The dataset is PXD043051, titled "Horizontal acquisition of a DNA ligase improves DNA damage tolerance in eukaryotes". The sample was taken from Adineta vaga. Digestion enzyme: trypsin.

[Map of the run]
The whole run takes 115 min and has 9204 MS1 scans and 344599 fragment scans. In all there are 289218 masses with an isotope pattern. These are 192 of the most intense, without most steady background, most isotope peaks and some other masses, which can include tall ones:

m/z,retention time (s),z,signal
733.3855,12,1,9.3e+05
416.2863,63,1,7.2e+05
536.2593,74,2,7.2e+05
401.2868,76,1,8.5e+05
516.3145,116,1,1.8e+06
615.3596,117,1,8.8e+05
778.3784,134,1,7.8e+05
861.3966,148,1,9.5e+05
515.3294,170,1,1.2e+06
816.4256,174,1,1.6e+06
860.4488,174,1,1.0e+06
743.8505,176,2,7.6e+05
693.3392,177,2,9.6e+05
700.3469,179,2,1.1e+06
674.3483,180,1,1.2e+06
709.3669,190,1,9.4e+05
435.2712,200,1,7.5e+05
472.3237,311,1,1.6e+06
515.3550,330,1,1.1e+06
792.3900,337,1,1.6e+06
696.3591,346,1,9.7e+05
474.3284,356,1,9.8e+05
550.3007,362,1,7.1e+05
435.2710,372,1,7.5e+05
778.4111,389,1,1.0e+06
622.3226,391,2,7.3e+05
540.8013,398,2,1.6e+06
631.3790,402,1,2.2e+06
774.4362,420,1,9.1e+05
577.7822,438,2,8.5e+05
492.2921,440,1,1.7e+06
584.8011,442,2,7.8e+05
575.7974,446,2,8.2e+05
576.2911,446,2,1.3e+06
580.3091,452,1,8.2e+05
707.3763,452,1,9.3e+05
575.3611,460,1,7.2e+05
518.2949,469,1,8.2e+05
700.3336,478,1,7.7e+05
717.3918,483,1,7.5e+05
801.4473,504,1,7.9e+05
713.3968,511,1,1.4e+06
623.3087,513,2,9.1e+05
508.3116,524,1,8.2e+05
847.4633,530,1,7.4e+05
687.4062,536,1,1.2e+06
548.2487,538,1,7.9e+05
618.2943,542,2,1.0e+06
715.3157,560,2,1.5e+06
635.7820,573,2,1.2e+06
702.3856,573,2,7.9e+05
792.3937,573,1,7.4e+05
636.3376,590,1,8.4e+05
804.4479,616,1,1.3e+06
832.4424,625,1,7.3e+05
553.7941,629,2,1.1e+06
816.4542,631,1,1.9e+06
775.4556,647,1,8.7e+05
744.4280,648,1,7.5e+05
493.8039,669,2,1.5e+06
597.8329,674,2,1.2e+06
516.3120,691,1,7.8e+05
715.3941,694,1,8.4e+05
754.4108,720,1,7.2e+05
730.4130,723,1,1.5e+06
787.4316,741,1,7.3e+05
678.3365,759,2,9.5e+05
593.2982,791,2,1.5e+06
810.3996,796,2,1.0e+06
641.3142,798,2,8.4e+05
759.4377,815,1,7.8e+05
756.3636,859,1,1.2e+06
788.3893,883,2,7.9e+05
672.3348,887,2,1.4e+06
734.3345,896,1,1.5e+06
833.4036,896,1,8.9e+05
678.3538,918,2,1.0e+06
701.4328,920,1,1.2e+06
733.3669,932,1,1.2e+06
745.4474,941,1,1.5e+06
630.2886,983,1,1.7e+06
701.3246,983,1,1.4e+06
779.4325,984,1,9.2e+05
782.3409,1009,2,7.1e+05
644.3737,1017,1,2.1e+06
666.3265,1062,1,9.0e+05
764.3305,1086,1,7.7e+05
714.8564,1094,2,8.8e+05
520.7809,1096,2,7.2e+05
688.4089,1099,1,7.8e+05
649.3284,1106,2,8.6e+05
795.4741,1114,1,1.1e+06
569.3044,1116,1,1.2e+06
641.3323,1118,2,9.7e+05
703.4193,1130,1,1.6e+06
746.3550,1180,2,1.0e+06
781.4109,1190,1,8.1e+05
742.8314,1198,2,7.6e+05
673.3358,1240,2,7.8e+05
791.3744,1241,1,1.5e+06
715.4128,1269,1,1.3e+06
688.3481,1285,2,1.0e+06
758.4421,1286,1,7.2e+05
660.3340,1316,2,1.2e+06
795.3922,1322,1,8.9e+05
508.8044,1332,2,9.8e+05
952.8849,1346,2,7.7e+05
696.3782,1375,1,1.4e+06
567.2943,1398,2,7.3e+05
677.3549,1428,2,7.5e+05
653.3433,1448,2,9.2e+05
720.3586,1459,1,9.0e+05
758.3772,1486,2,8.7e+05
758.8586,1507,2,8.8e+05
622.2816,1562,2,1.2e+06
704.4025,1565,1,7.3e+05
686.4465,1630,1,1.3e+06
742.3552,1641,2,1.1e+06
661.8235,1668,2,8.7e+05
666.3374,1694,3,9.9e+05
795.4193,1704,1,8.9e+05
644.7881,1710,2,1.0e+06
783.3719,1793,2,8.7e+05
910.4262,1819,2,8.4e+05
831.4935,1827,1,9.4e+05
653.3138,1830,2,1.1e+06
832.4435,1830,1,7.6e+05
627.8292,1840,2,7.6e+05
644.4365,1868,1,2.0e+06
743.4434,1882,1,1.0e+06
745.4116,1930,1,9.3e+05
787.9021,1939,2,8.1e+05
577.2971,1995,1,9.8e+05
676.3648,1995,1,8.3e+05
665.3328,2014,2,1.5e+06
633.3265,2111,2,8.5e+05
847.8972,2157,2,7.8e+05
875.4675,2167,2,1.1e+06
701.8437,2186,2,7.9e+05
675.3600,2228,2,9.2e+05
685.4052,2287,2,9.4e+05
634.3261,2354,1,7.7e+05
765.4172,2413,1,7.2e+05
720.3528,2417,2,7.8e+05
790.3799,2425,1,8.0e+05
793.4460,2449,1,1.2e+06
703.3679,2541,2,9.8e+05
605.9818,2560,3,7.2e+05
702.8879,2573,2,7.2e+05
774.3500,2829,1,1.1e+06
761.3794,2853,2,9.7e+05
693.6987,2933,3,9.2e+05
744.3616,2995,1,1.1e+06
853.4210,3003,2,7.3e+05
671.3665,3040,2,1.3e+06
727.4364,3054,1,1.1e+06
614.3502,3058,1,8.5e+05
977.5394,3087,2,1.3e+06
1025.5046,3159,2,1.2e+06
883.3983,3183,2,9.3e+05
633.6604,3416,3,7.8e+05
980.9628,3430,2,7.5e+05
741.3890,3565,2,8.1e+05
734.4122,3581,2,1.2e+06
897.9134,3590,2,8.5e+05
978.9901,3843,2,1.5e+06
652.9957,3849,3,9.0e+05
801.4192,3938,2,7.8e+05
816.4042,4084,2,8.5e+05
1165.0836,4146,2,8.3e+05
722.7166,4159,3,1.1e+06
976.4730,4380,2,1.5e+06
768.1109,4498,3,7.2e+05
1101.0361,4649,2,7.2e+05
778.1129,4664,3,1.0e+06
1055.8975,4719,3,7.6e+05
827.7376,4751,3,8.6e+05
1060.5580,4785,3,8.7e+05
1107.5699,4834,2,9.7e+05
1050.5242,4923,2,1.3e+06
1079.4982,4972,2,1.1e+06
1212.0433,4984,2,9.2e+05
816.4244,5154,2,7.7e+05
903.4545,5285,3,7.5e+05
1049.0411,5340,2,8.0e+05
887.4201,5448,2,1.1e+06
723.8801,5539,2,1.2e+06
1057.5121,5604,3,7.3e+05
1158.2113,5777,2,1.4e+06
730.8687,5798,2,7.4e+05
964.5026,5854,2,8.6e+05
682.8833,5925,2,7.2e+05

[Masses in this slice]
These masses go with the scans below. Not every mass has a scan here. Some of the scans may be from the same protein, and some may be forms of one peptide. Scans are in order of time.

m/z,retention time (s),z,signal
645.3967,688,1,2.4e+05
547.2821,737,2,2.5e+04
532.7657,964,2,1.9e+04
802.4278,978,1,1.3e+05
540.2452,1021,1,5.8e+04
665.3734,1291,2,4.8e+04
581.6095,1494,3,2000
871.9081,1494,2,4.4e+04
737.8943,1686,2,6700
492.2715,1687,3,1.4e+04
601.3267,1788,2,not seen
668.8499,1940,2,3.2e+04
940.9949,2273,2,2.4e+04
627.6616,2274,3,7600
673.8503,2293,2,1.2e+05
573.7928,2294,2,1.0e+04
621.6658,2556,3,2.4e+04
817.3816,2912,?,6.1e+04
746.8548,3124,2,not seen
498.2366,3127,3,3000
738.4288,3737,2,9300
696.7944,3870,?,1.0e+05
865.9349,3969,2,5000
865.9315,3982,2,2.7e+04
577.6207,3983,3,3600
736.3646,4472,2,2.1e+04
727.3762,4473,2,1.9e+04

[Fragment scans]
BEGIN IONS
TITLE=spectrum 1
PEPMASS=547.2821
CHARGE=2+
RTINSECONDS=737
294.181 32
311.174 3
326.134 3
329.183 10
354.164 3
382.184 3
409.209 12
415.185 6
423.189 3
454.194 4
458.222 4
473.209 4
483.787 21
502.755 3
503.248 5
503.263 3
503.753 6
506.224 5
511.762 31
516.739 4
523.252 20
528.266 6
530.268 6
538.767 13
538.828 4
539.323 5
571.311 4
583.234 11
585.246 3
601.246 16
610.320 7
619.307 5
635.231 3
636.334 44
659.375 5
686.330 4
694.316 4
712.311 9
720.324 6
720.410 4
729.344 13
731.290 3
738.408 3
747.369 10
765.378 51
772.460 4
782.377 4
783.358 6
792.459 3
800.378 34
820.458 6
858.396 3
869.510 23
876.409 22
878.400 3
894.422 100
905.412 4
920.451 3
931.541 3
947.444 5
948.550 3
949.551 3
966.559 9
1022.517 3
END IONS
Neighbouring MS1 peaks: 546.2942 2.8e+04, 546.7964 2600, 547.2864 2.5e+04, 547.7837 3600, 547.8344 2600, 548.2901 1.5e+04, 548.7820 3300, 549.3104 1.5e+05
Proposed sequence: AKEELNDFK
Estimated confidence: near certain, 99%
Labelled peaks: 294.181: y_2, 311.174: b_3-H2O, 329.183: b_3, 409.209: y_3, 458.222: b_4, 502.755: y_8-H2O^2+, 503.248: y_8-NH3^2+, 503.753: y_8-NH3^2+ iso1, 506.224: y_4-NH3, 511.762: y_8^2+, 523.252: y_4, 538.767: precursor-NH3^2+, 571.311: b_5, 619.307: y_5-NH3, 636.334: y_5, 747.369: y_6-H2O, 765.378: y_6, 782.377: b_7-H2O, 783.358: b_7-NH3, 800.378: b_7, 876.409: y_7-H2O, 894.422: y_7, 947.444: b_8, 1022.517: y_8

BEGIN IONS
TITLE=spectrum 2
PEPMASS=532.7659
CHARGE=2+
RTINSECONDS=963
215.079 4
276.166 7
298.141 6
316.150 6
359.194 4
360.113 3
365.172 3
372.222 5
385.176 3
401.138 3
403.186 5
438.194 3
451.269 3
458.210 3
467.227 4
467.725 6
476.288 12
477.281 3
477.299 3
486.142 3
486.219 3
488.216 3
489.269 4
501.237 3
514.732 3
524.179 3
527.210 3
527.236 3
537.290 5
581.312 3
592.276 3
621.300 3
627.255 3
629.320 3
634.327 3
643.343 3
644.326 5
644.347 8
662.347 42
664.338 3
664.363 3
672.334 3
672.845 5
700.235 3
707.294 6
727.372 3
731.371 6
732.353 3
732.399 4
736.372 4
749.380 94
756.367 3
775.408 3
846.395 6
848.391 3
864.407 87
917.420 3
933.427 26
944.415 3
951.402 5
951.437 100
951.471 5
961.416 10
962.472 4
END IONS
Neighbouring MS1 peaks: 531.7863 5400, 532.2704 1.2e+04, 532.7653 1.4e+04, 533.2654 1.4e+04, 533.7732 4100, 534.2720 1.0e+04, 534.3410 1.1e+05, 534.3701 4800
Proposed sequence: LSDSEGSLTR
Estimated confidence: very likely, 95%
Labelled peaks: 276.166: y_2, 298.141: b_3-H2O, 316.150: b_3, 359.194: internal-GSLT, 372.222: y_3-NH3, 385.176: b_4-H2O, 403.186: b_4, 476.288: y_4, 662.347: y_6, 731.371: y_7-H2O, 732.353: y_7-NH3, 749.380: y_7, 846.395: y_8-H2O, 864.407: y_8, 933.427: y_9-H2O, 951.437: y_9

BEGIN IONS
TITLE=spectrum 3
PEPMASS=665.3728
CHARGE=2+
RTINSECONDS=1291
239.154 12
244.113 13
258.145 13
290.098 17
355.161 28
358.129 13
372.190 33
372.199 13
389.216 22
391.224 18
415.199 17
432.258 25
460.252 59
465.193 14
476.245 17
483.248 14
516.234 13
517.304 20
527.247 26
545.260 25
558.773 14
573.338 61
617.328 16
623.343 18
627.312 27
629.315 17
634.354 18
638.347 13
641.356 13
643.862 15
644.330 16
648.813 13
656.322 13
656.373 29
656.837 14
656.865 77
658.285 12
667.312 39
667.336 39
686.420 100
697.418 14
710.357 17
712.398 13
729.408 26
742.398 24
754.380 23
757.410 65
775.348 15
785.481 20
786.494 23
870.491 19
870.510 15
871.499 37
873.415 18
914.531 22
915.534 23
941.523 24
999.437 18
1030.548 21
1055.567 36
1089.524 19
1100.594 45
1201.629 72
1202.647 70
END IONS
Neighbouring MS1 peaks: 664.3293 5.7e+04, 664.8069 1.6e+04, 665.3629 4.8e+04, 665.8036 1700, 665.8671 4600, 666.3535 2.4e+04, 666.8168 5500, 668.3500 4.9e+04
Proposed sequence: KTADEVLLANQK
Estimated confidence: near certain, 99%
Labelled peaks: 258.145: y_2-NH3, 372.190: y_3-NH3, 389.216: y_3, 460.252: y_4, 527.247: b_5-H2O, 545.260: b_5, 573.338: y_5, 644.330: b_6, 656.373: precursor-H2O^2+, 656.865: precursor-NH3^2+, 686.420: y_6, 757.410: b_7, 785.481: y_7, 870.491: b_8, 914.531: y_8, 915.534: y_8 iso1, 941.523: b_9, 1055.567: b_10, 1100.594: y_10, 1201.629: y_11

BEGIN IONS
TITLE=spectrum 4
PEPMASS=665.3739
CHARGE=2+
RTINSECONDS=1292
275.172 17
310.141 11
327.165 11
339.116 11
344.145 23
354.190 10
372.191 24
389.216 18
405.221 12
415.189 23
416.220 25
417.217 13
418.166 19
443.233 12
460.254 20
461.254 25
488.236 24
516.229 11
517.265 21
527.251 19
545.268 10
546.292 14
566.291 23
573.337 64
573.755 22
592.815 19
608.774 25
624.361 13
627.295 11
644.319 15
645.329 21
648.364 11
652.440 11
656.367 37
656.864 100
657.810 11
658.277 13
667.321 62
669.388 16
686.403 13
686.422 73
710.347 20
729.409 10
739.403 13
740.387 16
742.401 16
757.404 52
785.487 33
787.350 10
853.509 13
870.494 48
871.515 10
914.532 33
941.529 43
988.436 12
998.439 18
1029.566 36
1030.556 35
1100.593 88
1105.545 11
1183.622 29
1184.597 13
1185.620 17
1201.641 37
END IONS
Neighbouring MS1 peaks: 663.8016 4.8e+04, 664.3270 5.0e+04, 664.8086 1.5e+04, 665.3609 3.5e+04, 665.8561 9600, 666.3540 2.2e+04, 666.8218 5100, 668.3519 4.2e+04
Same precursor as scan 3 and at about the same time. Recurring here: scan 3's y_3, y_4, y_5, y_6, y_7, y_8, y_10 and y_11.
Proposed sequence: KTADEVLLANQK
Estimated confidence: near certain, 99%
Labelled peaks: 275.172: y_2, 344.145: internal-DEV, 372.191: y_3-NH3, 389.216: y_3, 416.220: b_4, 443.233: y_4-NH3, 460.254: y_4, 527.251: b_5-H2O, 573.337: y_5, 592.815: y_11-NH3^2+, 627.295: b_6-NH3, 644.319: b_6, 656.367: precursor-H2O^2+, 656.864: precursor-NH3^2+, 669.388: y_6-NH3, 686.422: y_6, 739.403: b_7-H2O, 740.387: b_7-NH3, 757.404: b_7, 785.487: y_7, 870.494: b_8, 914.532: y_8, 941.529: b_9, 1029.566: y_9, 1100.593: y_10, 1183.622: b_11, 1184.597: y_11-NH3, 1201.641: y_11

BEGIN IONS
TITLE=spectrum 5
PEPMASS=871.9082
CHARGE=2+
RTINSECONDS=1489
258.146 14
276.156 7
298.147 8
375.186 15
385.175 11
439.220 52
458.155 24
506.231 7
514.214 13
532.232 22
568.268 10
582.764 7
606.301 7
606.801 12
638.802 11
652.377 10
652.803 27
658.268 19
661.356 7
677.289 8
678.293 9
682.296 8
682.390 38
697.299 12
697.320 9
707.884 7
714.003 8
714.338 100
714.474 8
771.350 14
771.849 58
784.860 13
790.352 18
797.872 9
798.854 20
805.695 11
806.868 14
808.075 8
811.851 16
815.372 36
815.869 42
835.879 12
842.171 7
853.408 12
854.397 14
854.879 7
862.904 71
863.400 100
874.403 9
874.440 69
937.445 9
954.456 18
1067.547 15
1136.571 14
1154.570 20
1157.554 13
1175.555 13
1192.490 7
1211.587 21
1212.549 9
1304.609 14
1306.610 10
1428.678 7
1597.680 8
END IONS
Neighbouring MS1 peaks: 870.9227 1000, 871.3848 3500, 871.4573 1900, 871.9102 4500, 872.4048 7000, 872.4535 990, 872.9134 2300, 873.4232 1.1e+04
Proposed sequence: LSDSEGSLTREEYEK
Estimated confidence: near certain, 99%
Labelled peaks: 258.146: y_2-H2O, 276.156: y_2, 385.175: b_4-H2O, 439.220: y_3, 514.214: b_5-H2O, 532.232: b_5, 568.268: y_4, 606.301: y_10^2+, 652.803: b_12^2+, 658.268: b_7-H2O, 697.299: y_5, 714.338: y_12^2+, 771.350: b_8-H2O, 771.849: y_13^2+, 790.352: b_14-NH3^2+, 798.854: b_14^2+, 806.868: y_14-NH3^2+, 815.372: y_14^2+, 815.869: y_14^2+ iso1, 853.408: y_6, 862.904: precursor-H2O^2+, 863.400: precursor-NH3^2+, 937.445: y_7-NH3, 954.456: y_7, 1067.547: y_8, 1136.571: y_9-H2O, 1154.570: y_9, 1157.554: b_11-H2O, 1175.555: b_11, 1211.587: y_10, 1304.609: b_12

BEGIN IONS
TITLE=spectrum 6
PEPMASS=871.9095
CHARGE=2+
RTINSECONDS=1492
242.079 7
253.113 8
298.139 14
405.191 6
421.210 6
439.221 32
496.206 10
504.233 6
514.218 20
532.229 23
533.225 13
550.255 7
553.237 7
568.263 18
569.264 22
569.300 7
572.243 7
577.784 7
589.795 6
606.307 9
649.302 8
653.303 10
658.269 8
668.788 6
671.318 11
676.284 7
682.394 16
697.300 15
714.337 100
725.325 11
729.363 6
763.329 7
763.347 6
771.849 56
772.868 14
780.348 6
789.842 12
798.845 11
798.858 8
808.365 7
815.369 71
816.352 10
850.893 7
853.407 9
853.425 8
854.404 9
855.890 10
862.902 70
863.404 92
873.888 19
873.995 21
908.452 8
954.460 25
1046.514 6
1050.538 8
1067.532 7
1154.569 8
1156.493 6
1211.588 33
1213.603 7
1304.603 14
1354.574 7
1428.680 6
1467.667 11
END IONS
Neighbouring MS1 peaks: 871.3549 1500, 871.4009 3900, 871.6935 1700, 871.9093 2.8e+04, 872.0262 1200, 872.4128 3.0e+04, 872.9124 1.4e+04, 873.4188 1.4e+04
Same precursor as scan 5 and at about the same time. Shared peaks include scan 5's y_7, y_8, y_9, y_10, y_10^2+, y_12^2+, y_13^2+ and y_14^2+.
Proposed sequence: LSDSEGSLTREEYEK
Estimated confidence: near certain, 99%
Labelled peaks: 298.139: b_3-H2O, 421.210: y_3-H2O, 439.221: y_3, 504.233: a_5, 514.218: b_5-H2O, 532.229: b_5, 550.255: y_4-H2O, 568.263: y_4, 569.264: y_9-NH3^2+, 577.784: y_9^2+, 606.307: y_10^2+, 658.269: b_7-H2O, 676.284: b_7, 697.300: y_5, 714.337: y_12^2+, 725.325: b_13-H2O^2+, 763.329: y_13-NH3^2+, 771.849: y_13^2+, 789.842: b_14-H2O^2+, 798.858: b_14^2+, 815.369: y_14^2+, 853.407: y_6, 854.404: y_6 iso1, 862.902: precursor-H2O^2+, 863.404: precursor-NH3^2+, 954.460: y_7, 1046.514: b_10, 1067.532: y_8, 1154.569: y_9, 1211.588: y_10, 1304.603: b_12, 1467.667: b_13

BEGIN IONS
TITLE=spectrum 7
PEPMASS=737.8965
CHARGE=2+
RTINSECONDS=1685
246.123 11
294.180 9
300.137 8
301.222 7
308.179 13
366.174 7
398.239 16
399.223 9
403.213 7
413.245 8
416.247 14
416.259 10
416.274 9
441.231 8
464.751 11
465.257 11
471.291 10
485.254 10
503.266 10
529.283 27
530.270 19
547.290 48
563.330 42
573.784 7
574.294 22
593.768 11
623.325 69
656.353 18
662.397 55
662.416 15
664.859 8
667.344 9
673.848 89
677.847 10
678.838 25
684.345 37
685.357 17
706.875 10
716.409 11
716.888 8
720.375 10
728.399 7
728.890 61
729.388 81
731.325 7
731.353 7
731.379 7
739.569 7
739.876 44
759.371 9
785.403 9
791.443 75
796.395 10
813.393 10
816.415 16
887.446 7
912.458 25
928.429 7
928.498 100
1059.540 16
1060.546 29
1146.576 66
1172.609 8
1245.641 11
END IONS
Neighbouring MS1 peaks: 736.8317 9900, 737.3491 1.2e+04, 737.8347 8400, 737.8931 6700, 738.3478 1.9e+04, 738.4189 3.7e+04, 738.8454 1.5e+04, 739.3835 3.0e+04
Proposed sequence: KTVSMHEVFLQR
Estimated confidence: near certain, 99%
Labelled peaks: 301.222: a_3, 366.174: internal-HEV, 398.239: b_4-H2O, 399.223: b_4-NH3, 416.247: b_4, 416.259: y_3, 464.751: y_7^2+, 529.283: b_5-H2O, 530.270: b_9^2+, 547.290: b_5, 563.330: y_4, 573.784: y_9^2+, 623.325: y_10^2+, 656.353: a_6, 662.397: y_5, 673.848: y_11^2+, 684.345: b_6, 728.890: precursor-H2O^2+, 729.388: precursor-NH3^2+, 791.443: y_6, 813.393: b_7, 912.458: b_8, 928.498: y_7, 1059.540: b_9, 1146.576: y_9, 1172.609: b_10, 1245.641: y_10

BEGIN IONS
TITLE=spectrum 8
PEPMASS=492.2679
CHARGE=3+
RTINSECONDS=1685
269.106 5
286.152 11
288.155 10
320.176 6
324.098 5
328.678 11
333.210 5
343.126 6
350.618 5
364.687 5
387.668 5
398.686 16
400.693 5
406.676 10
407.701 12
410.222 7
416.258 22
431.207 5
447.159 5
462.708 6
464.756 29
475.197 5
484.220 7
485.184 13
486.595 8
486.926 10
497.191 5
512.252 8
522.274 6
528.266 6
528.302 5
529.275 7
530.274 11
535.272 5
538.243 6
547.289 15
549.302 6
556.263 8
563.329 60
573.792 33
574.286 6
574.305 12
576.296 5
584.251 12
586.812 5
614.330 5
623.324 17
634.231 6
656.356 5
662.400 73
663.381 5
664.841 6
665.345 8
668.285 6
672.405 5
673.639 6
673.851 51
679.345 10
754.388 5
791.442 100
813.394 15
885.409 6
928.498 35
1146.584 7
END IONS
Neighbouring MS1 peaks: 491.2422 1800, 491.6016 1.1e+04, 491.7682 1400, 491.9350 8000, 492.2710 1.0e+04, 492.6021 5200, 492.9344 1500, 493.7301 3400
The same neutral mass as scan 7, in a different charge state and at about the same time. The peaks in common include that scan's y_5, y_6, y_7, y_7^2+, y_9, y_9^2+, y_10^2+ and y_11^2+.
Proposed sequence: KTVSMHEVFLQR
Estimated confidence: near certain, 99%
Labelled peaks: 269.106: internal-MH, 286.152: y_2-NH3, 288.155: internal-TVS, 398.686: b_7-NH3^2+, 416.258: b_4, 464.756: y_7^2+, 485.184: internal-SMHE, 486.595: precursor-NH3^3+, 486.926: precursor-NH3^3+ iso1, 529.275: b_5-H2O, 530.274: b_9^2+, 547.289: b_5, 563.329: y_4, 573.792: y_9^2+, 586.812: b_10^2+, 614.330: y_10-H2O^2+, 623.324: y_10^2+, 662.400: y_5, 664.841: y_11-H2O^2+, 665.345: y_11-NH3^2+, 673.851: y_11^2+, 791.442: y_6, 813.394: b_7, 928.498: y_7, 1146.584: y_9

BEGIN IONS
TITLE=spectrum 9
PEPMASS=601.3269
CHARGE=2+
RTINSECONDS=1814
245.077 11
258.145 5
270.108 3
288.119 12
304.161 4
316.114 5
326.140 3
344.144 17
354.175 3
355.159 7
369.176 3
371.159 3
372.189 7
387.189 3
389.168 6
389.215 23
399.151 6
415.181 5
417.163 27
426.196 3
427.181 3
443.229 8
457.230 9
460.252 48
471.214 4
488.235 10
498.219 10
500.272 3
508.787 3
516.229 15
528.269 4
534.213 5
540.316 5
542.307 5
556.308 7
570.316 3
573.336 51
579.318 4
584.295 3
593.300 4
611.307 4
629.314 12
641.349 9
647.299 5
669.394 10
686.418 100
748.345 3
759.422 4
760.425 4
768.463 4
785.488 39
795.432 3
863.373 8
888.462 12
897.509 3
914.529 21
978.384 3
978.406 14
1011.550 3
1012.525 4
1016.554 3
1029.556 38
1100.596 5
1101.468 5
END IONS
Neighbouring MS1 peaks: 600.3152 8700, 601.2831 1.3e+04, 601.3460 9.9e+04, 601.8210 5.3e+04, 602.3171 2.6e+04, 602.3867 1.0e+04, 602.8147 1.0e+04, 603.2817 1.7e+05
Compared with scan 3, the neutral mass is about 128.09 Da lighter. Recurring here: that scan's y_3, y_4, y_5, y_6, y_7, y_8 and y_10. Shifted by that mass: scan 3's b_5 to 417.163 (b_4 here), b_6 to 516.229 (b_5 here), b_7 to 629.314 (b_6 here).
Proposed sequence: TADEVLLANQK
Estimated confidence: near certain, 99%
Labelled peaks: 245.077: internal-DE, 258.145: y_2-NH3, 270.108: b_3-H2O, 288.119: b_3, 316.114: internal-ADE, 344.144: internal-DEV, 372.189: y_3-NH3, 389.168: a_4, 389.215: y_3, 399.151: b_4-H2O, 415.181: internal-ADEV, 417.163: b_4, 443.229: y_4-NH3, 457.230: internal-DEVL, 460.252: y_4, 488.235: a_5, 498.219: b_5-H2O, 516.229: b_5, 556.308: y_5-NH3, 573.336: y_5, 611.307: b_6-H2O, 629.314: b_6, 669.394: y_6-NH3, 686.418: y_6, 768.463: y_7-NH3, 785.488: y_7, 795.432: b_8-H2O, 897.509: y_8-NH3, 914.529: y_8, 1011.550: y_9-H2O, 1012.525: y_9-NH3, 1029.556: y_9, 1100.596: y_10

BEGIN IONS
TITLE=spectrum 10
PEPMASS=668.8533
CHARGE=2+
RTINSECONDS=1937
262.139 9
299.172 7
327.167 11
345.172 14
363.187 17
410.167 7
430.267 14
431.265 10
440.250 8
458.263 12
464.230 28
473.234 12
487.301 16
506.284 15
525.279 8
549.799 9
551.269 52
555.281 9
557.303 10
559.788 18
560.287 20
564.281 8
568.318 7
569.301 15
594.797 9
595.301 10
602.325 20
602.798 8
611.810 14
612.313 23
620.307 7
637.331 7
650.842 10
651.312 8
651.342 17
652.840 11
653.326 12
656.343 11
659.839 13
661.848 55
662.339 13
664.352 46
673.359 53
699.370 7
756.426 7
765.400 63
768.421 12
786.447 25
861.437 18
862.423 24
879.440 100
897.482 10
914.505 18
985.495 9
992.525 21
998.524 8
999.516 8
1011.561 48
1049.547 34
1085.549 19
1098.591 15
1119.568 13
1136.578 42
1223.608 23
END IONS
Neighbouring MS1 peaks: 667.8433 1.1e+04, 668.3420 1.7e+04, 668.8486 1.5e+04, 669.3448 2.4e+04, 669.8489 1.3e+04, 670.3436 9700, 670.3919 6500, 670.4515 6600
Proposed sequence: LSSGLNTLSTTDK
Estimated confidence: near certain, 99%
Labelled peaks: 262.139: y_2, 327.167: b_4-H2O, 345.172: b_4, 363.187: y_3, 430.267: a_5, 440.250: b_5-H2O, 458.263: b_5, 464.230: y_4, 525.279: y_10^2+, 551.269: y_5, 555.281: b_6-NH3, 559.788: y_11-H2O^2+, 560.287: y_11-NH3^2+, 612.313: y_12^2+, 659.839: precursor-H2O^2+, 664.352: y_6, 673.359: b_7, 765.400: y_7, 768.421: b_8-H2O, 786.447: b_8, 861.437: y_8-H2O, 862.423: y_8-NH3, 879.440: y_8, 992.525: y_9, 1049.547: y_10, 1119.568: y_11-NH3, 1136.578: y_11, 1223.608: y_12

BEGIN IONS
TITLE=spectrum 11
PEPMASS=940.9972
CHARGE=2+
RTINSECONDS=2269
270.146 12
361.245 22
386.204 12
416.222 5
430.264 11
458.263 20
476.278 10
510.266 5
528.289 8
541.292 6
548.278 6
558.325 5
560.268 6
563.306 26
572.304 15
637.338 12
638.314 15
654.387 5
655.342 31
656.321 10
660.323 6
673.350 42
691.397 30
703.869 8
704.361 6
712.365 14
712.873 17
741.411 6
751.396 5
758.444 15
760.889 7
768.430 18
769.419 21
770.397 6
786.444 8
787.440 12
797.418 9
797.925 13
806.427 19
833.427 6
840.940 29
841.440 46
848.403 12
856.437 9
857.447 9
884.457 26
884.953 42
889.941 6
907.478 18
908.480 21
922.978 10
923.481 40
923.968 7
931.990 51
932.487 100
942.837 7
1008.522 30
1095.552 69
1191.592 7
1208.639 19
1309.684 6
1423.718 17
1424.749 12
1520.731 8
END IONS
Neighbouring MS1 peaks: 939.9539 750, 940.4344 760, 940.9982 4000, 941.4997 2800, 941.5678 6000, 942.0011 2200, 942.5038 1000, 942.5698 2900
Relative to scan 10, the neutral mass is about 544.29 Da heavier. Recurring here: that scan's b_5, b_7 and b_8. Shifted by that mass: scan 10's y_2 to 806.427 (y_7 here), y_3 to 907.478 (y_8 here), y_4 to 1008.522 (y_9 here), y_5 to 1095.552 (y_10 here), y_6 to 1208.639 (y_11 here).
Proposed sequence: LSSGLNTLSTTDKSDLTK
Estimated confidence: near certain, 99%
Labelled peaks: 270.146: b_3-H2O, 361.245: y_3, 386.204: internal-GLNT, 430.264: a_5, 458.263: b_5, 476.278: y_4, 548.278: y_10^2+, 563.306: y_5, 572.304: b_6, 655.342: y_12^2+, 656.321: b_7-NH3, 673.350: b_7, 691.397: y_6, 712.365: y_13^2+, 758.444: a_8, 760.889: b_15^2+, 768.430: b_8-H2O, 769.419: b_8-NH3, 786.444: b_8, 797.418: y_15^2+, 797.925: y_15^2+ iso1, 806.427: y_7, 840.940: y_16^2+, 841.440: y_16^2+ iso1, 856.437: b_9-NH3, 857.447: b_9-NH3 iso1, 884.457: y_17^2+, 884.953: y_17^2+ iso1, 907.478: y_8, 908.480: y_8 iso1, 931.990: precursor-H2O^2+, 932.487: precursor-NH3^2+, 1008.522: y_9, 1095.552: y_10, 1191.592: y_11-NH3, 1208.639: y_11, 1309.684: y_12, 1423.718: y_13, 1520.731: b_15

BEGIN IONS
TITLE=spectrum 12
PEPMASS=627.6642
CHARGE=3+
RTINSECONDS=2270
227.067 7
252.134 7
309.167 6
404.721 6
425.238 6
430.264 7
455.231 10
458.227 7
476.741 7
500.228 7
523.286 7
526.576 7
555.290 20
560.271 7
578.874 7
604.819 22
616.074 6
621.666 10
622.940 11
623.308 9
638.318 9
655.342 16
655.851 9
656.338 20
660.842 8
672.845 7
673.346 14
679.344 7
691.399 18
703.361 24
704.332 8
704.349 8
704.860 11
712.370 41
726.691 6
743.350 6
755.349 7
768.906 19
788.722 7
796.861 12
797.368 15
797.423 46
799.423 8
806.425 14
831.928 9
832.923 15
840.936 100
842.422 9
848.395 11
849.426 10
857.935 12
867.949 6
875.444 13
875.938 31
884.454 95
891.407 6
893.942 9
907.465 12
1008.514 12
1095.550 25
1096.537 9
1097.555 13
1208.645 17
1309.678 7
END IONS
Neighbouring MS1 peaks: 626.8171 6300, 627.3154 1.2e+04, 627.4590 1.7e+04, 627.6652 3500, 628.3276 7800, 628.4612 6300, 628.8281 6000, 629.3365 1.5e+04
The same neutral mass as scan 11, in a different charge state and at about the same time. Shared peaks include that scan's y_10, y_11, y_12, y_12^2+, y_13^2+, y_15^2+, y_16^2+ and y_17^2+.
Proposed sequence: LSSGLNTLSTTDKSDLTK
Estimated confidence: near certain, 99%
Labelled peaks: 604.819: y_11^2+, 621.666: precursor-H2O^3+, 655.342: y_12^2+, 656.338: b_7-NH3, 673.346: b_7, 691.399: y_6, 703.361: b_14^2+, 712.370: y_13^2+, 768.906: y_14^2+, 797.423: y_15^2+, 806.425: y_7, 831.928: y_16-H2O^2+, 840.936: y_16^2+, 867.949: b_17^2+, 875.444: y_17-H2O^2+, 875.938: y_17-NH3^2+, 884.454: y_17^2+, 907.465: y_8, 1008.514: y_9, 1095.550: y_10, 1208.645: y_11, 1309.678: y_12

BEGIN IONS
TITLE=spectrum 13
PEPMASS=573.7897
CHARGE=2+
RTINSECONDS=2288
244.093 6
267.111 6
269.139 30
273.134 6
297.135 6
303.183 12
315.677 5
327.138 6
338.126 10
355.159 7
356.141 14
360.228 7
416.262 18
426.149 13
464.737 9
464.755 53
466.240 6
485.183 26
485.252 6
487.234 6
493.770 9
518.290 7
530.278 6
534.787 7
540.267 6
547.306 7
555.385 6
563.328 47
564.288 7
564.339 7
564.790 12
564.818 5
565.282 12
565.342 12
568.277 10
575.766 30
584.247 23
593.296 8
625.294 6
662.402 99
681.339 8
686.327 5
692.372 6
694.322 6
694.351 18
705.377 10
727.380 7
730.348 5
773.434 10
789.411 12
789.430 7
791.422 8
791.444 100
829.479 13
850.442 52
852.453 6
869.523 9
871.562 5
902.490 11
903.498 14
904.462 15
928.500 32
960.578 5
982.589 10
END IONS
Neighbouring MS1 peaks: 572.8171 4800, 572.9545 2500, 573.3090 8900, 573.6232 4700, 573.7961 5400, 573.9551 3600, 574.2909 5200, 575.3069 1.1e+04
Against scan 7, the neutral mass is about 328.21 Da lighter. Shared peaks include scan 7's y_3, y_4, y_5, y_6, y_7 and y_7^2+. Shifted by that mass: that scan's b_6 to 356.141 (b_3 here), b_7 to 485.183 (b_4 here), b_8 to 584.247 (b_5 here).
Proposed sequence: SMHEVFLQR
Estimated confidence: near certain, 99%
Labelled peaks: 267.111: internal-HE, 303.183: y_2, 338.126: b_3-H2O, 356.141: b_3, 360.228: internal-VFL, 416.262: y_3, 464.755: y_7^2+, 485.183: b_4, 530.278: y_8^2+, 563.328: y_4, 564.790: precursor-H2O^2+, 565.282: precursor-NH3^2+, 584.247: b_5, 662.402: y_5, 773.434: y_6-H2O, 791.444: y_6, 928.500: y_7

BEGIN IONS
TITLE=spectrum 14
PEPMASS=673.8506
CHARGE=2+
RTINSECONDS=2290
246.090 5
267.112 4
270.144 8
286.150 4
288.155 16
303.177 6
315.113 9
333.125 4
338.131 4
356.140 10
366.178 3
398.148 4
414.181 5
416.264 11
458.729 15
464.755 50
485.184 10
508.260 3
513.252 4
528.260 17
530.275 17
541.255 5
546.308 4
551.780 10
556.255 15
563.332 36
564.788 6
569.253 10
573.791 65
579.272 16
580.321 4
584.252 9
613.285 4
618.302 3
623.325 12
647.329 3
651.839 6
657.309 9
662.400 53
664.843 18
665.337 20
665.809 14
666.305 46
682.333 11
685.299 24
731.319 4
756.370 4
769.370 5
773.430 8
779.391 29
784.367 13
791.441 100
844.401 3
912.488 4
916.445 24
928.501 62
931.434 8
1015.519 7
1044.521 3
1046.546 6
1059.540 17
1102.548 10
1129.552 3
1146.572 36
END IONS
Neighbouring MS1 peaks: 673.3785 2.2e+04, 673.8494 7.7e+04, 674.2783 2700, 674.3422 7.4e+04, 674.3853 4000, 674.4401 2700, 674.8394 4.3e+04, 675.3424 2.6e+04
Relative to scan 7, this peptide measures about 128.09 Da lighter. Recurring here: that scan's y_4, y_5, y_6, y_7, y_7^2+, y_9, y_9^2+ and y_10^2+. Moved by the same mass: scan 7's b_4 to 288.155 (b_3 here), b_6 to 556.255 (b_5 here), b_7 to 685.299 (b_6 here), b_8 to 784.367 (b_7 here), b_9 to 931.434 (b_8 here).
Proposed sequence: TVSMHEVFLQR
Estimated confidence: near certain, 99%
Labelled peaks: 270.144: b_3-H2O, 286.150: y_2-NH3, 288.155: b_3, 303.177: y_2, 338.131: internal-SMH-H2O, 356.140: internal-SMH, 366.178: internal-HEV, 398.148: internal-MHE, 416.264: y_3, 464.755: y_7^2+, 485.184: internal-SMHE, 528.260: a_5, 530.275: y_8^2+, 546.308: y_4-NH3, 556.255: b_5, 563.332: y_4, 564.788: y_9-H2O^2+, 573.791: y_9^2+, 623.325: y_10^2+, 657.309: a_6, 662.400: y_5, 664.843: precursor-H2O^2+, 665.337: precursor-NH3^2+, 685.299: b_6, 756.370: a_7, 773.430: y_6-H2O, 784.367: b_7, 791.441: y_6, 928.501: y_7, 931.434: b_8, 1044.521: b_9, 1059.540: y_8, 1129.552: y_9-NH3, 1146.572: y_9
Probable co-eluting peptide: NMSVHLSPC(+57.02)FR, charge 2, m/z 674.32; its peaks: 246.090: b_2, 333.125: b_3, 569.253: b_5, 579.272: y_4, 666.305: y_5, 682.333: b_6, 769.370: b_7, 779.391: y_6, 916.445: y_7, 1015.519: y_8, 1102.548: y_9

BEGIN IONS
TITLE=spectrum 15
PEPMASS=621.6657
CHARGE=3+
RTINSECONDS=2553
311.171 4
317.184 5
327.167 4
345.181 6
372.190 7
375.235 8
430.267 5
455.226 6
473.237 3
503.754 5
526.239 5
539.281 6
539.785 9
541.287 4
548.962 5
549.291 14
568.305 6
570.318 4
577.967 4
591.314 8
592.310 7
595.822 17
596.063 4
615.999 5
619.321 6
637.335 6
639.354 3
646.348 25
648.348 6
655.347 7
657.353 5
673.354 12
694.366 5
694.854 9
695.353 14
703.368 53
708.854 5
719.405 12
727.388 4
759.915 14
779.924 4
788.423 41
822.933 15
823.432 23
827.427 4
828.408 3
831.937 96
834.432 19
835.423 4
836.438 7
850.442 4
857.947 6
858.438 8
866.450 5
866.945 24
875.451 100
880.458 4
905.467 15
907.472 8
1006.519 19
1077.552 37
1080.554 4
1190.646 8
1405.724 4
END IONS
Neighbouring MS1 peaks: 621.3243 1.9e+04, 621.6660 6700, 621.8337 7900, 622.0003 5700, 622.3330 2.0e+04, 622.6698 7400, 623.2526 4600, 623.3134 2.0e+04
Proposed sequence: LSSGLNTLST(-18.01)TDKSDLTK
Estimated confidence: long shot, 20%
Not ruled out: LSSGLNTLS(-18.01)TTDKSDLTK - long shot, 15%
The site of the modification is ambiguous.
Labelled peaks (best match): 317.184: a_4, 327.167: b_4-H2O, 345.181: b_4, 372.190: internal-SGLN, 539.281: y_10^2+, 595.822: y_11^2+, 615.999: precursor-NH3^3+, 637.335: y_12-H2O^2+, 646.348: y_12^2+, 655.347: b_7-H2O, 673.354: b_7, 694.366: b_14^2+, 694.854: y_13-NH3^2+, 695.353: y_13-NH3^2+ iso1, 703.368: y_13^2+, 759.915: y_14^2+, 779.924: y_15-NH3^2+, 788.423: y_15^2+, 822.933: y_16-H2O^2+, 823.432: y_16-NH3^2+, 831.937: y_16^2+, 850.442: b_17-NH3^2+, 866.450: y_17-H2O^2+, 866.945: y_17-NH3^2+, 875.451: y_17^2+, 907.472: y_8, 1077.552: y_10, 1190.646: y_11, 1405.724: y_13

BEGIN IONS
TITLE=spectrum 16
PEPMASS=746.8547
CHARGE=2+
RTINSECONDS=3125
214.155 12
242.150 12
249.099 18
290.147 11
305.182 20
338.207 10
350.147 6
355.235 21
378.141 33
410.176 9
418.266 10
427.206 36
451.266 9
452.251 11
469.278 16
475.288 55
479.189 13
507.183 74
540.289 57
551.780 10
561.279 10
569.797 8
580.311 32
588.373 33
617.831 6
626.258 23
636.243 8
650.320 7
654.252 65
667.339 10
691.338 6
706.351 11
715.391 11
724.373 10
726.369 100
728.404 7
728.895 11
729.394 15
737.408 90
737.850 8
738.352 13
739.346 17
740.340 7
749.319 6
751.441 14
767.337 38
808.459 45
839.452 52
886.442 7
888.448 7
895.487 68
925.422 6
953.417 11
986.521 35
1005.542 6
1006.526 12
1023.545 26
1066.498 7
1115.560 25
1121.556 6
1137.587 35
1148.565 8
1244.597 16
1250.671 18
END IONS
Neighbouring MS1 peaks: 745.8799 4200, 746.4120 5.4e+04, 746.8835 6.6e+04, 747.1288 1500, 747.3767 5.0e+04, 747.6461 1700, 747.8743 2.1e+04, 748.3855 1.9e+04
Proposed sequence: (-17.03)-QHEEFIWLHDR
Estimated confidence: near certain, 99%
Labelled peaks: 249.099: b_2, 290.147: y_2, 350.147: a_3, 378.141: b_3, 410.176: y_3-NH3, 427.206: y_3, 479.189: a_4, 507.183: b_4, 540.289: y_4, 626.258: a_5, 636.243: b_5-H2O, 654.252: b_5, 691.338: y_10^2+, 726.369: y_5, 737.850: precursor-H2O^2+, 738.352: precursor-H2O^2+ iso1, 739.346: a_6, 749.319: b_6-H2O, 767.337: b_6, 839.452: y_6, 925.422: a_7, 953.417: b_7, 986.521: y_7, 1066.498: b_8, 1115.560: y_8, 1244.597: y_9
Probable co-eluting peptide: QLLNQSGYIGLTGK, charge 2, m/z 746.41; its peaks: 242.150: b_2, 305.182: y_3, 355.235: b_3, 418.266: y_4, 469.278: b_4, 475.288: y_5, 588.373: y_6, 808.459: y_8, 895.487: y_9, 1023.545: y_10, 1137.587: y_11, 1250.671: y_12

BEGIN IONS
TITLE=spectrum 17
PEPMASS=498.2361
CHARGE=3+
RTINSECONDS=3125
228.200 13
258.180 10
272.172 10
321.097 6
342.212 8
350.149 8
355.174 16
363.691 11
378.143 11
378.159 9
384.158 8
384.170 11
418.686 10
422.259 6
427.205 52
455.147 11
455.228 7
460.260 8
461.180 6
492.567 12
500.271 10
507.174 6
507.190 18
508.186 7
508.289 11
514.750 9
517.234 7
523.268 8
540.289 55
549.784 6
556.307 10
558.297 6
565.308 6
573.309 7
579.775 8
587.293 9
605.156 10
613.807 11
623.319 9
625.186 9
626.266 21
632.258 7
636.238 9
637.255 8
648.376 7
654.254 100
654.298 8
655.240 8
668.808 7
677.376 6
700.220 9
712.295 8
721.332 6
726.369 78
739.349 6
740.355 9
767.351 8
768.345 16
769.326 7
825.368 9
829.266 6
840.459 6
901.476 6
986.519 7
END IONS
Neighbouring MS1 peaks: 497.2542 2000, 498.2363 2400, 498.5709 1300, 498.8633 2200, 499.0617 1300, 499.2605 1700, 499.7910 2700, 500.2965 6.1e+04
Same neutral mass as scan 16, in a different charge state and at about the same time. The peaks in common include that scan's b_3, b_4, b_5, b_6, y_3, y_4, y_5 and y_7.
Proposed sequence: (-17.03)-QHEEFIWLHDR
Estimated confidence: near certain, 99%
Labelled peaks: 350.149: a_3, 355.174: y_5-NH3^2+, 363.691: y_5^2+, 378.143: b_3, 384.170: b_6^2+, 427.205: y_3, 492.567: precursor-NH3^3+, 507.190: b_4, 523.268: y_4-NH3, 540.289: y_4, 613.807: y_9-H2O^2+, 636.238: b_5-H2O, 654.254: b_5, 726.369: y_5, 767.351: b_6, 986.519: y_7

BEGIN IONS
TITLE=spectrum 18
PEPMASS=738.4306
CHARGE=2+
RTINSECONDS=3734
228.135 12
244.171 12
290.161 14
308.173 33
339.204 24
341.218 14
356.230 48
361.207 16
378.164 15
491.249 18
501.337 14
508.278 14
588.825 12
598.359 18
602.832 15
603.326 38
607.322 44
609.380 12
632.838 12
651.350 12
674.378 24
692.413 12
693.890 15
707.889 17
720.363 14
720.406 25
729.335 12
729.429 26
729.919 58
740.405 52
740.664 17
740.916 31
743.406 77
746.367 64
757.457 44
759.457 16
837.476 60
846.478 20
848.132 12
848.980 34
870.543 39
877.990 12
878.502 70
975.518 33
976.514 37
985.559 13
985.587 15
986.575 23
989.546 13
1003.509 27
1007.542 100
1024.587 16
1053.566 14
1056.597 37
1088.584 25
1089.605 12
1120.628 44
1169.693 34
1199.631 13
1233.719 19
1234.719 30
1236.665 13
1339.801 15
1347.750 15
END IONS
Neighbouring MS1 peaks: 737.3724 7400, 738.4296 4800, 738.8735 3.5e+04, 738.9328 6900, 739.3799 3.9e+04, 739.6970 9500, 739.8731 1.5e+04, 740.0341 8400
Proposed sequence: unknown

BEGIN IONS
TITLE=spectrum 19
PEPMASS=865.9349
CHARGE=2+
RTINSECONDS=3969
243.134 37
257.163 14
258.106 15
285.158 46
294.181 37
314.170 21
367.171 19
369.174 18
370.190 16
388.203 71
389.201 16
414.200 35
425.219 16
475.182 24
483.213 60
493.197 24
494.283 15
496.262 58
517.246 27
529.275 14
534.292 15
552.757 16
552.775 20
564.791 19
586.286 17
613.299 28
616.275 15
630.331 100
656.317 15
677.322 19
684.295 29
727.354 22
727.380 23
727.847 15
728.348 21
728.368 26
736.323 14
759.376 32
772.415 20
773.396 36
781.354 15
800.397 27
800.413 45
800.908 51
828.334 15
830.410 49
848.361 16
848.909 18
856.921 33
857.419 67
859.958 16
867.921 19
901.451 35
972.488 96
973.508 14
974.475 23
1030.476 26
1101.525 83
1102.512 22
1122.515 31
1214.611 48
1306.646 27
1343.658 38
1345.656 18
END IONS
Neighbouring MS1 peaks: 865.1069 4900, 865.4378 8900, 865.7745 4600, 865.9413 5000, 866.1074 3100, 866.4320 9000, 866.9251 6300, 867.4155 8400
Proposed sequence: MKQELEAEYLAMFK
Estimated confidence: near certain, 99%
Labelled peaks: 243.134: internal-EL, 257.163: internal-KQ, 294.181: y_2, 314.170: internal-LEA, 370.190: b_3-H2O, 388.203: b_3, 425.219: y_3, 493.197: internal-EAEY, 496.262: y_4, 517.246: b_4, 552.757: b_9-H2O^2+, 613.299: b_5-NH3, 630.331: b_5, 727.354: y_12-H2O^2+, 727.847: y_12-NH3^2+, 728.348: y_12-NH3^2+ iso1, 759.376: b_6, 772.415: y_6, 800.413: y_13^2+, 800.908: y_13^2+ iso1, 830.410: b_7, 856.921: precursor-H2O^2+, 857.419: precursor-NH3^2+, 901.451: y_7, 972.488: y_8, 1101.525: y_9, 1122.515: b_9, 1214.611: y_10, 1306.646: b_11, 1343.658: y_11

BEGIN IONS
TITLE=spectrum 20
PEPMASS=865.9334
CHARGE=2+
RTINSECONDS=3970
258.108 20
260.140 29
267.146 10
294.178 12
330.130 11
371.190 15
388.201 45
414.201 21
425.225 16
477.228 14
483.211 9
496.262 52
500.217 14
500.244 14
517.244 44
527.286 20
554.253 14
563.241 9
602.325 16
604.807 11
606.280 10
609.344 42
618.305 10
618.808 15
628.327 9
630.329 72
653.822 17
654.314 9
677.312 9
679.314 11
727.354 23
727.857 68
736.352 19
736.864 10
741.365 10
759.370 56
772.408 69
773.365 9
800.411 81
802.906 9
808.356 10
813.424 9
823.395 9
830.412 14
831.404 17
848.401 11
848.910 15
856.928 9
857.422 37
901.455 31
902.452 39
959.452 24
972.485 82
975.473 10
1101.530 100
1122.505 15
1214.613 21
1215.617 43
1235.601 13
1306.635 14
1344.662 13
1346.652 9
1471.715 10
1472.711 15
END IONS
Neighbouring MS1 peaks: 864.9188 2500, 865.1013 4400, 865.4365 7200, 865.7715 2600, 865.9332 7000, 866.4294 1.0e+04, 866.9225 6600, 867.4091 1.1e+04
The same precursor as scan 19 and at about the same time. The peaks in common include scan 19's y_3, y_4, y_6, y_7, y_8, y_9, y_10 and y_13^2+.
Proposed sequence: MKQELEAEYLAMFK
Estimated confidence: near certain, 99%
Labelled peaks: 258.108: internal-QE, 260.140: b_2, 294.178: y_2, 330.130: internal-EAE, 371.190: internal-QEL, 388.201: b_3, 425.225: y_3, 496.262: y_4, 500.217: b_4-NH3, 517.244: b_4, 609.344: y_5, 618.305: b_10^2+, 618.808: b_10^2+ iso1, 630.329: b_5, 653.822: b_11^2+, 727.354: y_12-H2O^2+, 727.857: y_12-NH3^2+, 736.352: y_12^2+, 741.365: b_6-H2O, 759.370: b_6, 772.408: y_6, 800.411: y_13^2+, 830.412: b_7, 856.928: precursor-H2O^2+, 857.422: precursor-NH3^2+, 901.455: y_7, 959.452: b_8, 972.485: y_8, 1101.530: y_9, 1122.505: b_9, 1214.613: y_10, 1235.601: b_10, 1306.635: b_11, 1471.715: y_12, 1472.711: y_12 iso1

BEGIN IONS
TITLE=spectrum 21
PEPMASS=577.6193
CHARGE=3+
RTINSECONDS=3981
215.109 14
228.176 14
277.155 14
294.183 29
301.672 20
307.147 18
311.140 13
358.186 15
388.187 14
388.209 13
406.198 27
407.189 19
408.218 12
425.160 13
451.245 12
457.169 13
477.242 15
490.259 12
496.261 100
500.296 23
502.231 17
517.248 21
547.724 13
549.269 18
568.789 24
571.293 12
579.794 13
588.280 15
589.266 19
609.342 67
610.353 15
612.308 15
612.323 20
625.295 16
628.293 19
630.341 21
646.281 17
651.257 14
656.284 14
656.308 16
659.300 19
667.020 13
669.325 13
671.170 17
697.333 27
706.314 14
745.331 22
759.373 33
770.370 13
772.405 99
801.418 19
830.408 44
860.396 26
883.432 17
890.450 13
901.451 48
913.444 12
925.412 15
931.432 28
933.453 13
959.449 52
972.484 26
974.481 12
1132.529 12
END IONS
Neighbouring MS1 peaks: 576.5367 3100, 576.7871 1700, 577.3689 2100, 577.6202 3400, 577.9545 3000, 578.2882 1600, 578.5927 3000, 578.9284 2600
The same neutral mass as scan 20, in a different charge state and at about the same time. Recurring here: scan 20's b_7, b_8, y_2, y_4, y_5, y_6, y_7 and y_8.
Proposed sequence: MKQELEAEYLAMFK
Estimated confidence: near certain, 99%
Labelled peaks: 277.155: y_2-NH3, 294.183: y_2, 388.187: internal-EYL-H2O, 388.209: b_3, 406.198: internal-EYL, 407.189: b_7-NH3^2+, 496.261: y_4, 517.248: b_4, 609.342: y_5, 612.323: b_5-H2O, 759.373: b_6, 772.405: y_6, 830.408: b_7, 883.432: y_7-H2O, 901.451: y_7, 959.449: b_8, 972.484: y_8

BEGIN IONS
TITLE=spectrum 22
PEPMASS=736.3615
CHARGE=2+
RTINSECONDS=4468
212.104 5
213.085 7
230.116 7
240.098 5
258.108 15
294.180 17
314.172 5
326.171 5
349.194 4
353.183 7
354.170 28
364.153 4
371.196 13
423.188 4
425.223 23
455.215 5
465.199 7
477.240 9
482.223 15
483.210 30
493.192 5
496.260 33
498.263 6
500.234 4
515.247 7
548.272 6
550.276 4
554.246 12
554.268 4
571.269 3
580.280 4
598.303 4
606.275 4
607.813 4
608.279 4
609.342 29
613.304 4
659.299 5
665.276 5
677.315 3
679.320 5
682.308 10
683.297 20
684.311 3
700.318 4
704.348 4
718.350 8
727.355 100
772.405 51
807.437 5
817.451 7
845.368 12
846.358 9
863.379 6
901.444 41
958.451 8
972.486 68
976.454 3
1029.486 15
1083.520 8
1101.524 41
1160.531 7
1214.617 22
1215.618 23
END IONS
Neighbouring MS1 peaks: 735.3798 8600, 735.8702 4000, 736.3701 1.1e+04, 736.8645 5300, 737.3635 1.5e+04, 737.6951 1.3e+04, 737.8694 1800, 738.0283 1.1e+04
Compared with scan 21, this peptide measures about 259.13 Da lighter. Recurring here: scan 21's y_2, y_4, y_5, y_6, y_7 and y_8. Moved by the same mass: that scan's b_6 to 500.234 (b_4 here), b_7 to 571.269 (b_5 here), b_8 to 700.318 (b_6 here).
Proposed sequence: QELEAEYLAMFK
Estimated confidence: near certain, 99%
Labelled peaks: 230.116: a_2, 240.098: b_2-H2O, 258.108: b_2, 294.180: y_2, 314.172: internal-LEA, 353.183: b_3-H2O, 354.170: b_3-NH3, 364.153: internal-AEY, 371.196: b_3, 425.223: y_3, 482.223: b_4-H2O, 483.210: b_4-NH3, 493.192: internal-EAEY, 496.260: y_4, 500.234: b_4, 554.246: b_5-NH3, 571.269: b_5, 607.813: y_10^2+, 609.342: y_5, 682.308: b_6-H2O, 683.297: b_6-NH3, 700.318: b_6, 727.355: precursor-H2O^2+, 772.405: y_6, 845.368: b_7-H2O, 846.358: b_7-NH3, 863.379: b_7, 901.444: y_7, 958.451: b_8-H2O, 972.486: y_8, 976.454: b_8, 1029.486: b_9-H2O, 1083.520: y_9-H2O, 1101.524: y_9, 1160.531: b_10-H2O, 1214.617: y_10, 1215.618: y_10 iso1

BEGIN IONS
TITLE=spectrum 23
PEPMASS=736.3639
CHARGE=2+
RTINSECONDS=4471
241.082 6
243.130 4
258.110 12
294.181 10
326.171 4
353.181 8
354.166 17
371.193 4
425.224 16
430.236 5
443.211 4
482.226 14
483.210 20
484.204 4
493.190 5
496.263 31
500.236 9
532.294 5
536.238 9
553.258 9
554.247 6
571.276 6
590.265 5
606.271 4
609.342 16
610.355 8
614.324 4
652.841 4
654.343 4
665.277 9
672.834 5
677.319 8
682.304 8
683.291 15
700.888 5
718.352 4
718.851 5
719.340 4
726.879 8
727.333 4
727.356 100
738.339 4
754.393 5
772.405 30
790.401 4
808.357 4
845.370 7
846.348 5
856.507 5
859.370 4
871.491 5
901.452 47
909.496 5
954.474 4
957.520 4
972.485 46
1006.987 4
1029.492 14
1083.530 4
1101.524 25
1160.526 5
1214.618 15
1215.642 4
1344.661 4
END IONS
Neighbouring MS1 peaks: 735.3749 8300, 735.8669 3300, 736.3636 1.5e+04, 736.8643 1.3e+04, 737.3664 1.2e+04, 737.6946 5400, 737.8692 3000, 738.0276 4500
Same precursor as scan 22 and at about the same time. The peaks in common include that scan's y_3, y_4, y_5, y_6, y_7, y_8, y_9 and y_10.
Proposed sequence: QELEAEYLAMFK
Estimated confidence: near certain, 99%
Labelled peaks: 241.082: b_2-NH3, 258.110: b_2, 294.181: y_2, 353.181: b_3-H2O, 354.166: b_3-NH3, 371.193: b_3, 425.224: y_3, 443.211: internal-ELEA, 482.226: b_4-H2O, 483.210: b_4-NH3, 496.263: y_4, 500.236: b_4, 553.258: b_5-H2O, 554.247: b_5-NH3, 571.276: b_5, 609.342: y_5, 682.304: b_6-H2O, 683.291: b_6-NH3, 727.356: precursor-H2O^2+, 772.405: y_6, 845.370: b_7-H2O, 846.348: b_7-NH3, 901.452: y_7, 954.474: y_8-H2O, 972.485: y_8, 1029.492: b_9-H2O, 1083.530: y_9-H2O, 1101.524: y_9, 1160.526: b_10-H2O, 1214.618: y_10

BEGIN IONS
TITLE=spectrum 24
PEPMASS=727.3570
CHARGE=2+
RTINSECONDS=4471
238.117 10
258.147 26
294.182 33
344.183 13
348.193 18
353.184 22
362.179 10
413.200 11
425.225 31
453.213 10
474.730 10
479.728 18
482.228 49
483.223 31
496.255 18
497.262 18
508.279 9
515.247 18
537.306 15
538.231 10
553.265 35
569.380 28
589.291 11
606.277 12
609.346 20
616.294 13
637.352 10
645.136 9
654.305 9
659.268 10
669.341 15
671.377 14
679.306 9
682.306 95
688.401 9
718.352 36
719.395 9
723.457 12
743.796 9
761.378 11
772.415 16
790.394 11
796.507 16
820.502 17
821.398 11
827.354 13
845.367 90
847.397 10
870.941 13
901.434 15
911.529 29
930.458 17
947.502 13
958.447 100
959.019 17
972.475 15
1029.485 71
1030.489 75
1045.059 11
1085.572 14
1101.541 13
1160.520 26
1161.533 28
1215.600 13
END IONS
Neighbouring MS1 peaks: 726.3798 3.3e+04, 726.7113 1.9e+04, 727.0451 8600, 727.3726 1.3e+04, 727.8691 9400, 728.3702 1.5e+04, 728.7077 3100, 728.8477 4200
Compared with scan 22, this peptide measures about 18.01 Da lighter. The peaks in common include scan 22's y_2, y_3, y_4, y_5, y_6, y_7, y_8 and y_9. Moved by the same mass: scan 22's b_3 to 353.184, b_4 to 482.228, b_5 to 553.265, b_6 to 682.306, b_7 to 845.367.
Proposed sequence: QE(-18.01)LEAEYLAMFK
Estimated confidence: very likely, 85%
Labelled peaks: 294.182: y_2, 348.193: internal-YLA, 353.184: b_3, 425.225: y_3, 482.228: b_4, 496.255: y_4, 553.265: b_5, 609.346: y_5, 682.306: b_6, 718.352: precursor-H2O^2+, 772.415: y_6, 827.354: b_7-H2O, 845.367: b_7, 901.434: y_7, 930.458: a_8, 958.447: b_8, 972.475: y_8, 1029.485: b_9, 1030.489: b_9 iso1, 1101.541: y_9, 1160.520: b_10, 1161.533: b_10 iso1

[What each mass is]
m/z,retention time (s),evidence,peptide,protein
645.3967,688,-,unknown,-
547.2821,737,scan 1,AKEELNDFK,PX domain-containing protein (A0A814QE10)
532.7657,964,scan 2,LSDSEGSLTR,PX domain-containing protein (A0A814QE10)
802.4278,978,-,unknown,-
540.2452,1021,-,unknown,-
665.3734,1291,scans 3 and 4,KTADEVLLANQK,PX domain-containing protein (A0A814QE10)
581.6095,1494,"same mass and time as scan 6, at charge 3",LSDSEGSLTREEYEK,PX domain-containing protein (A0A814QE10)
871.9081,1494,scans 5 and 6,LSDSEGSLTREEYEK,PX domain-containing protein (A0A814QE10)
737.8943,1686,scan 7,KTVSMHEVFLQR,PX domain-containing protein (A0A814QE10)
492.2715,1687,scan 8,KTVSMHEVFLQR,PX domain-containing protein (A0A814QE10)
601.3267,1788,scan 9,TADEVLLANQK,PX domain-containing protein (A0A814QE10)
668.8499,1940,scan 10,LSSGLNTLSTTDK,PX domain-containing protein (A0A814QE10)
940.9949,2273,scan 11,LSSGLNTLSTTDKSDLTK,PX domain-containing protein (A0A814QE10)
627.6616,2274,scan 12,LSSGLNTLSTTDKSDLTK,PX domain-containing protein (A0A814QE10)
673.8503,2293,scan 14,TVSMHEVFLQR,PX domain-containing protein (A0A814QE10)
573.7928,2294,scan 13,SMHEVFLQR,PX domain-containing protein (A0A814QE10)
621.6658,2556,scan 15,LSSGLNTLST(-18.01)TDKSDLTK (only a guess),"PX domain-containing protein (A0A814QE10), if the peptide is right"
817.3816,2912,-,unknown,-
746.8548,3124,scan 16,(-17.03)-QHEEFIWLHDR,PX domain-containing protein (A0A814QE10)
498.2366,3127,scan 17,(-17.03)-QHEEFIWLHDR,PX domain-containing protein (A0A814QE10)
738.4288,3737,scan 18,unknown,-
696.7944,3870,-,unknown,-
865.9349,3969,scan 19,MKQELEAEYLAMFK,PX domain-containing protein (A0A814QE10)
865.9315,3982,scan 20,MKQELEAEYLAMFK,PX domain-containing protein (A0A814QE10)
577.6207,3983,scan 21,MKQELEAEYLAMFK,PX domain-containing protein (A0A814QE10)
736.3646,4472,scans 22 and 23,QELEAEYLAMFK,PX domain-containing protein (A0A814QE10)
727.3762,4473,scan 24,QE(-18.01)LEAEYLAMFK,PX domain-containing protein (A0A814QE10)

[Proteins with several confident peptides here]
- Scans 1, 2, 3, 4, 5, 6, 7, 8, 9, 10, 11, 12, 13, 14, 16, 17, 19, 20, 21, 22, 23 and 24: 13 peptides of PX domain-containing protein (XAT740_LOCUS19234, A0A814QE10, Adineta ricciae). These scans cover residues 188-198, 229-269, 312-323, 367-384 and 477-485 of its 525 residues. Scan 15 may belong here too.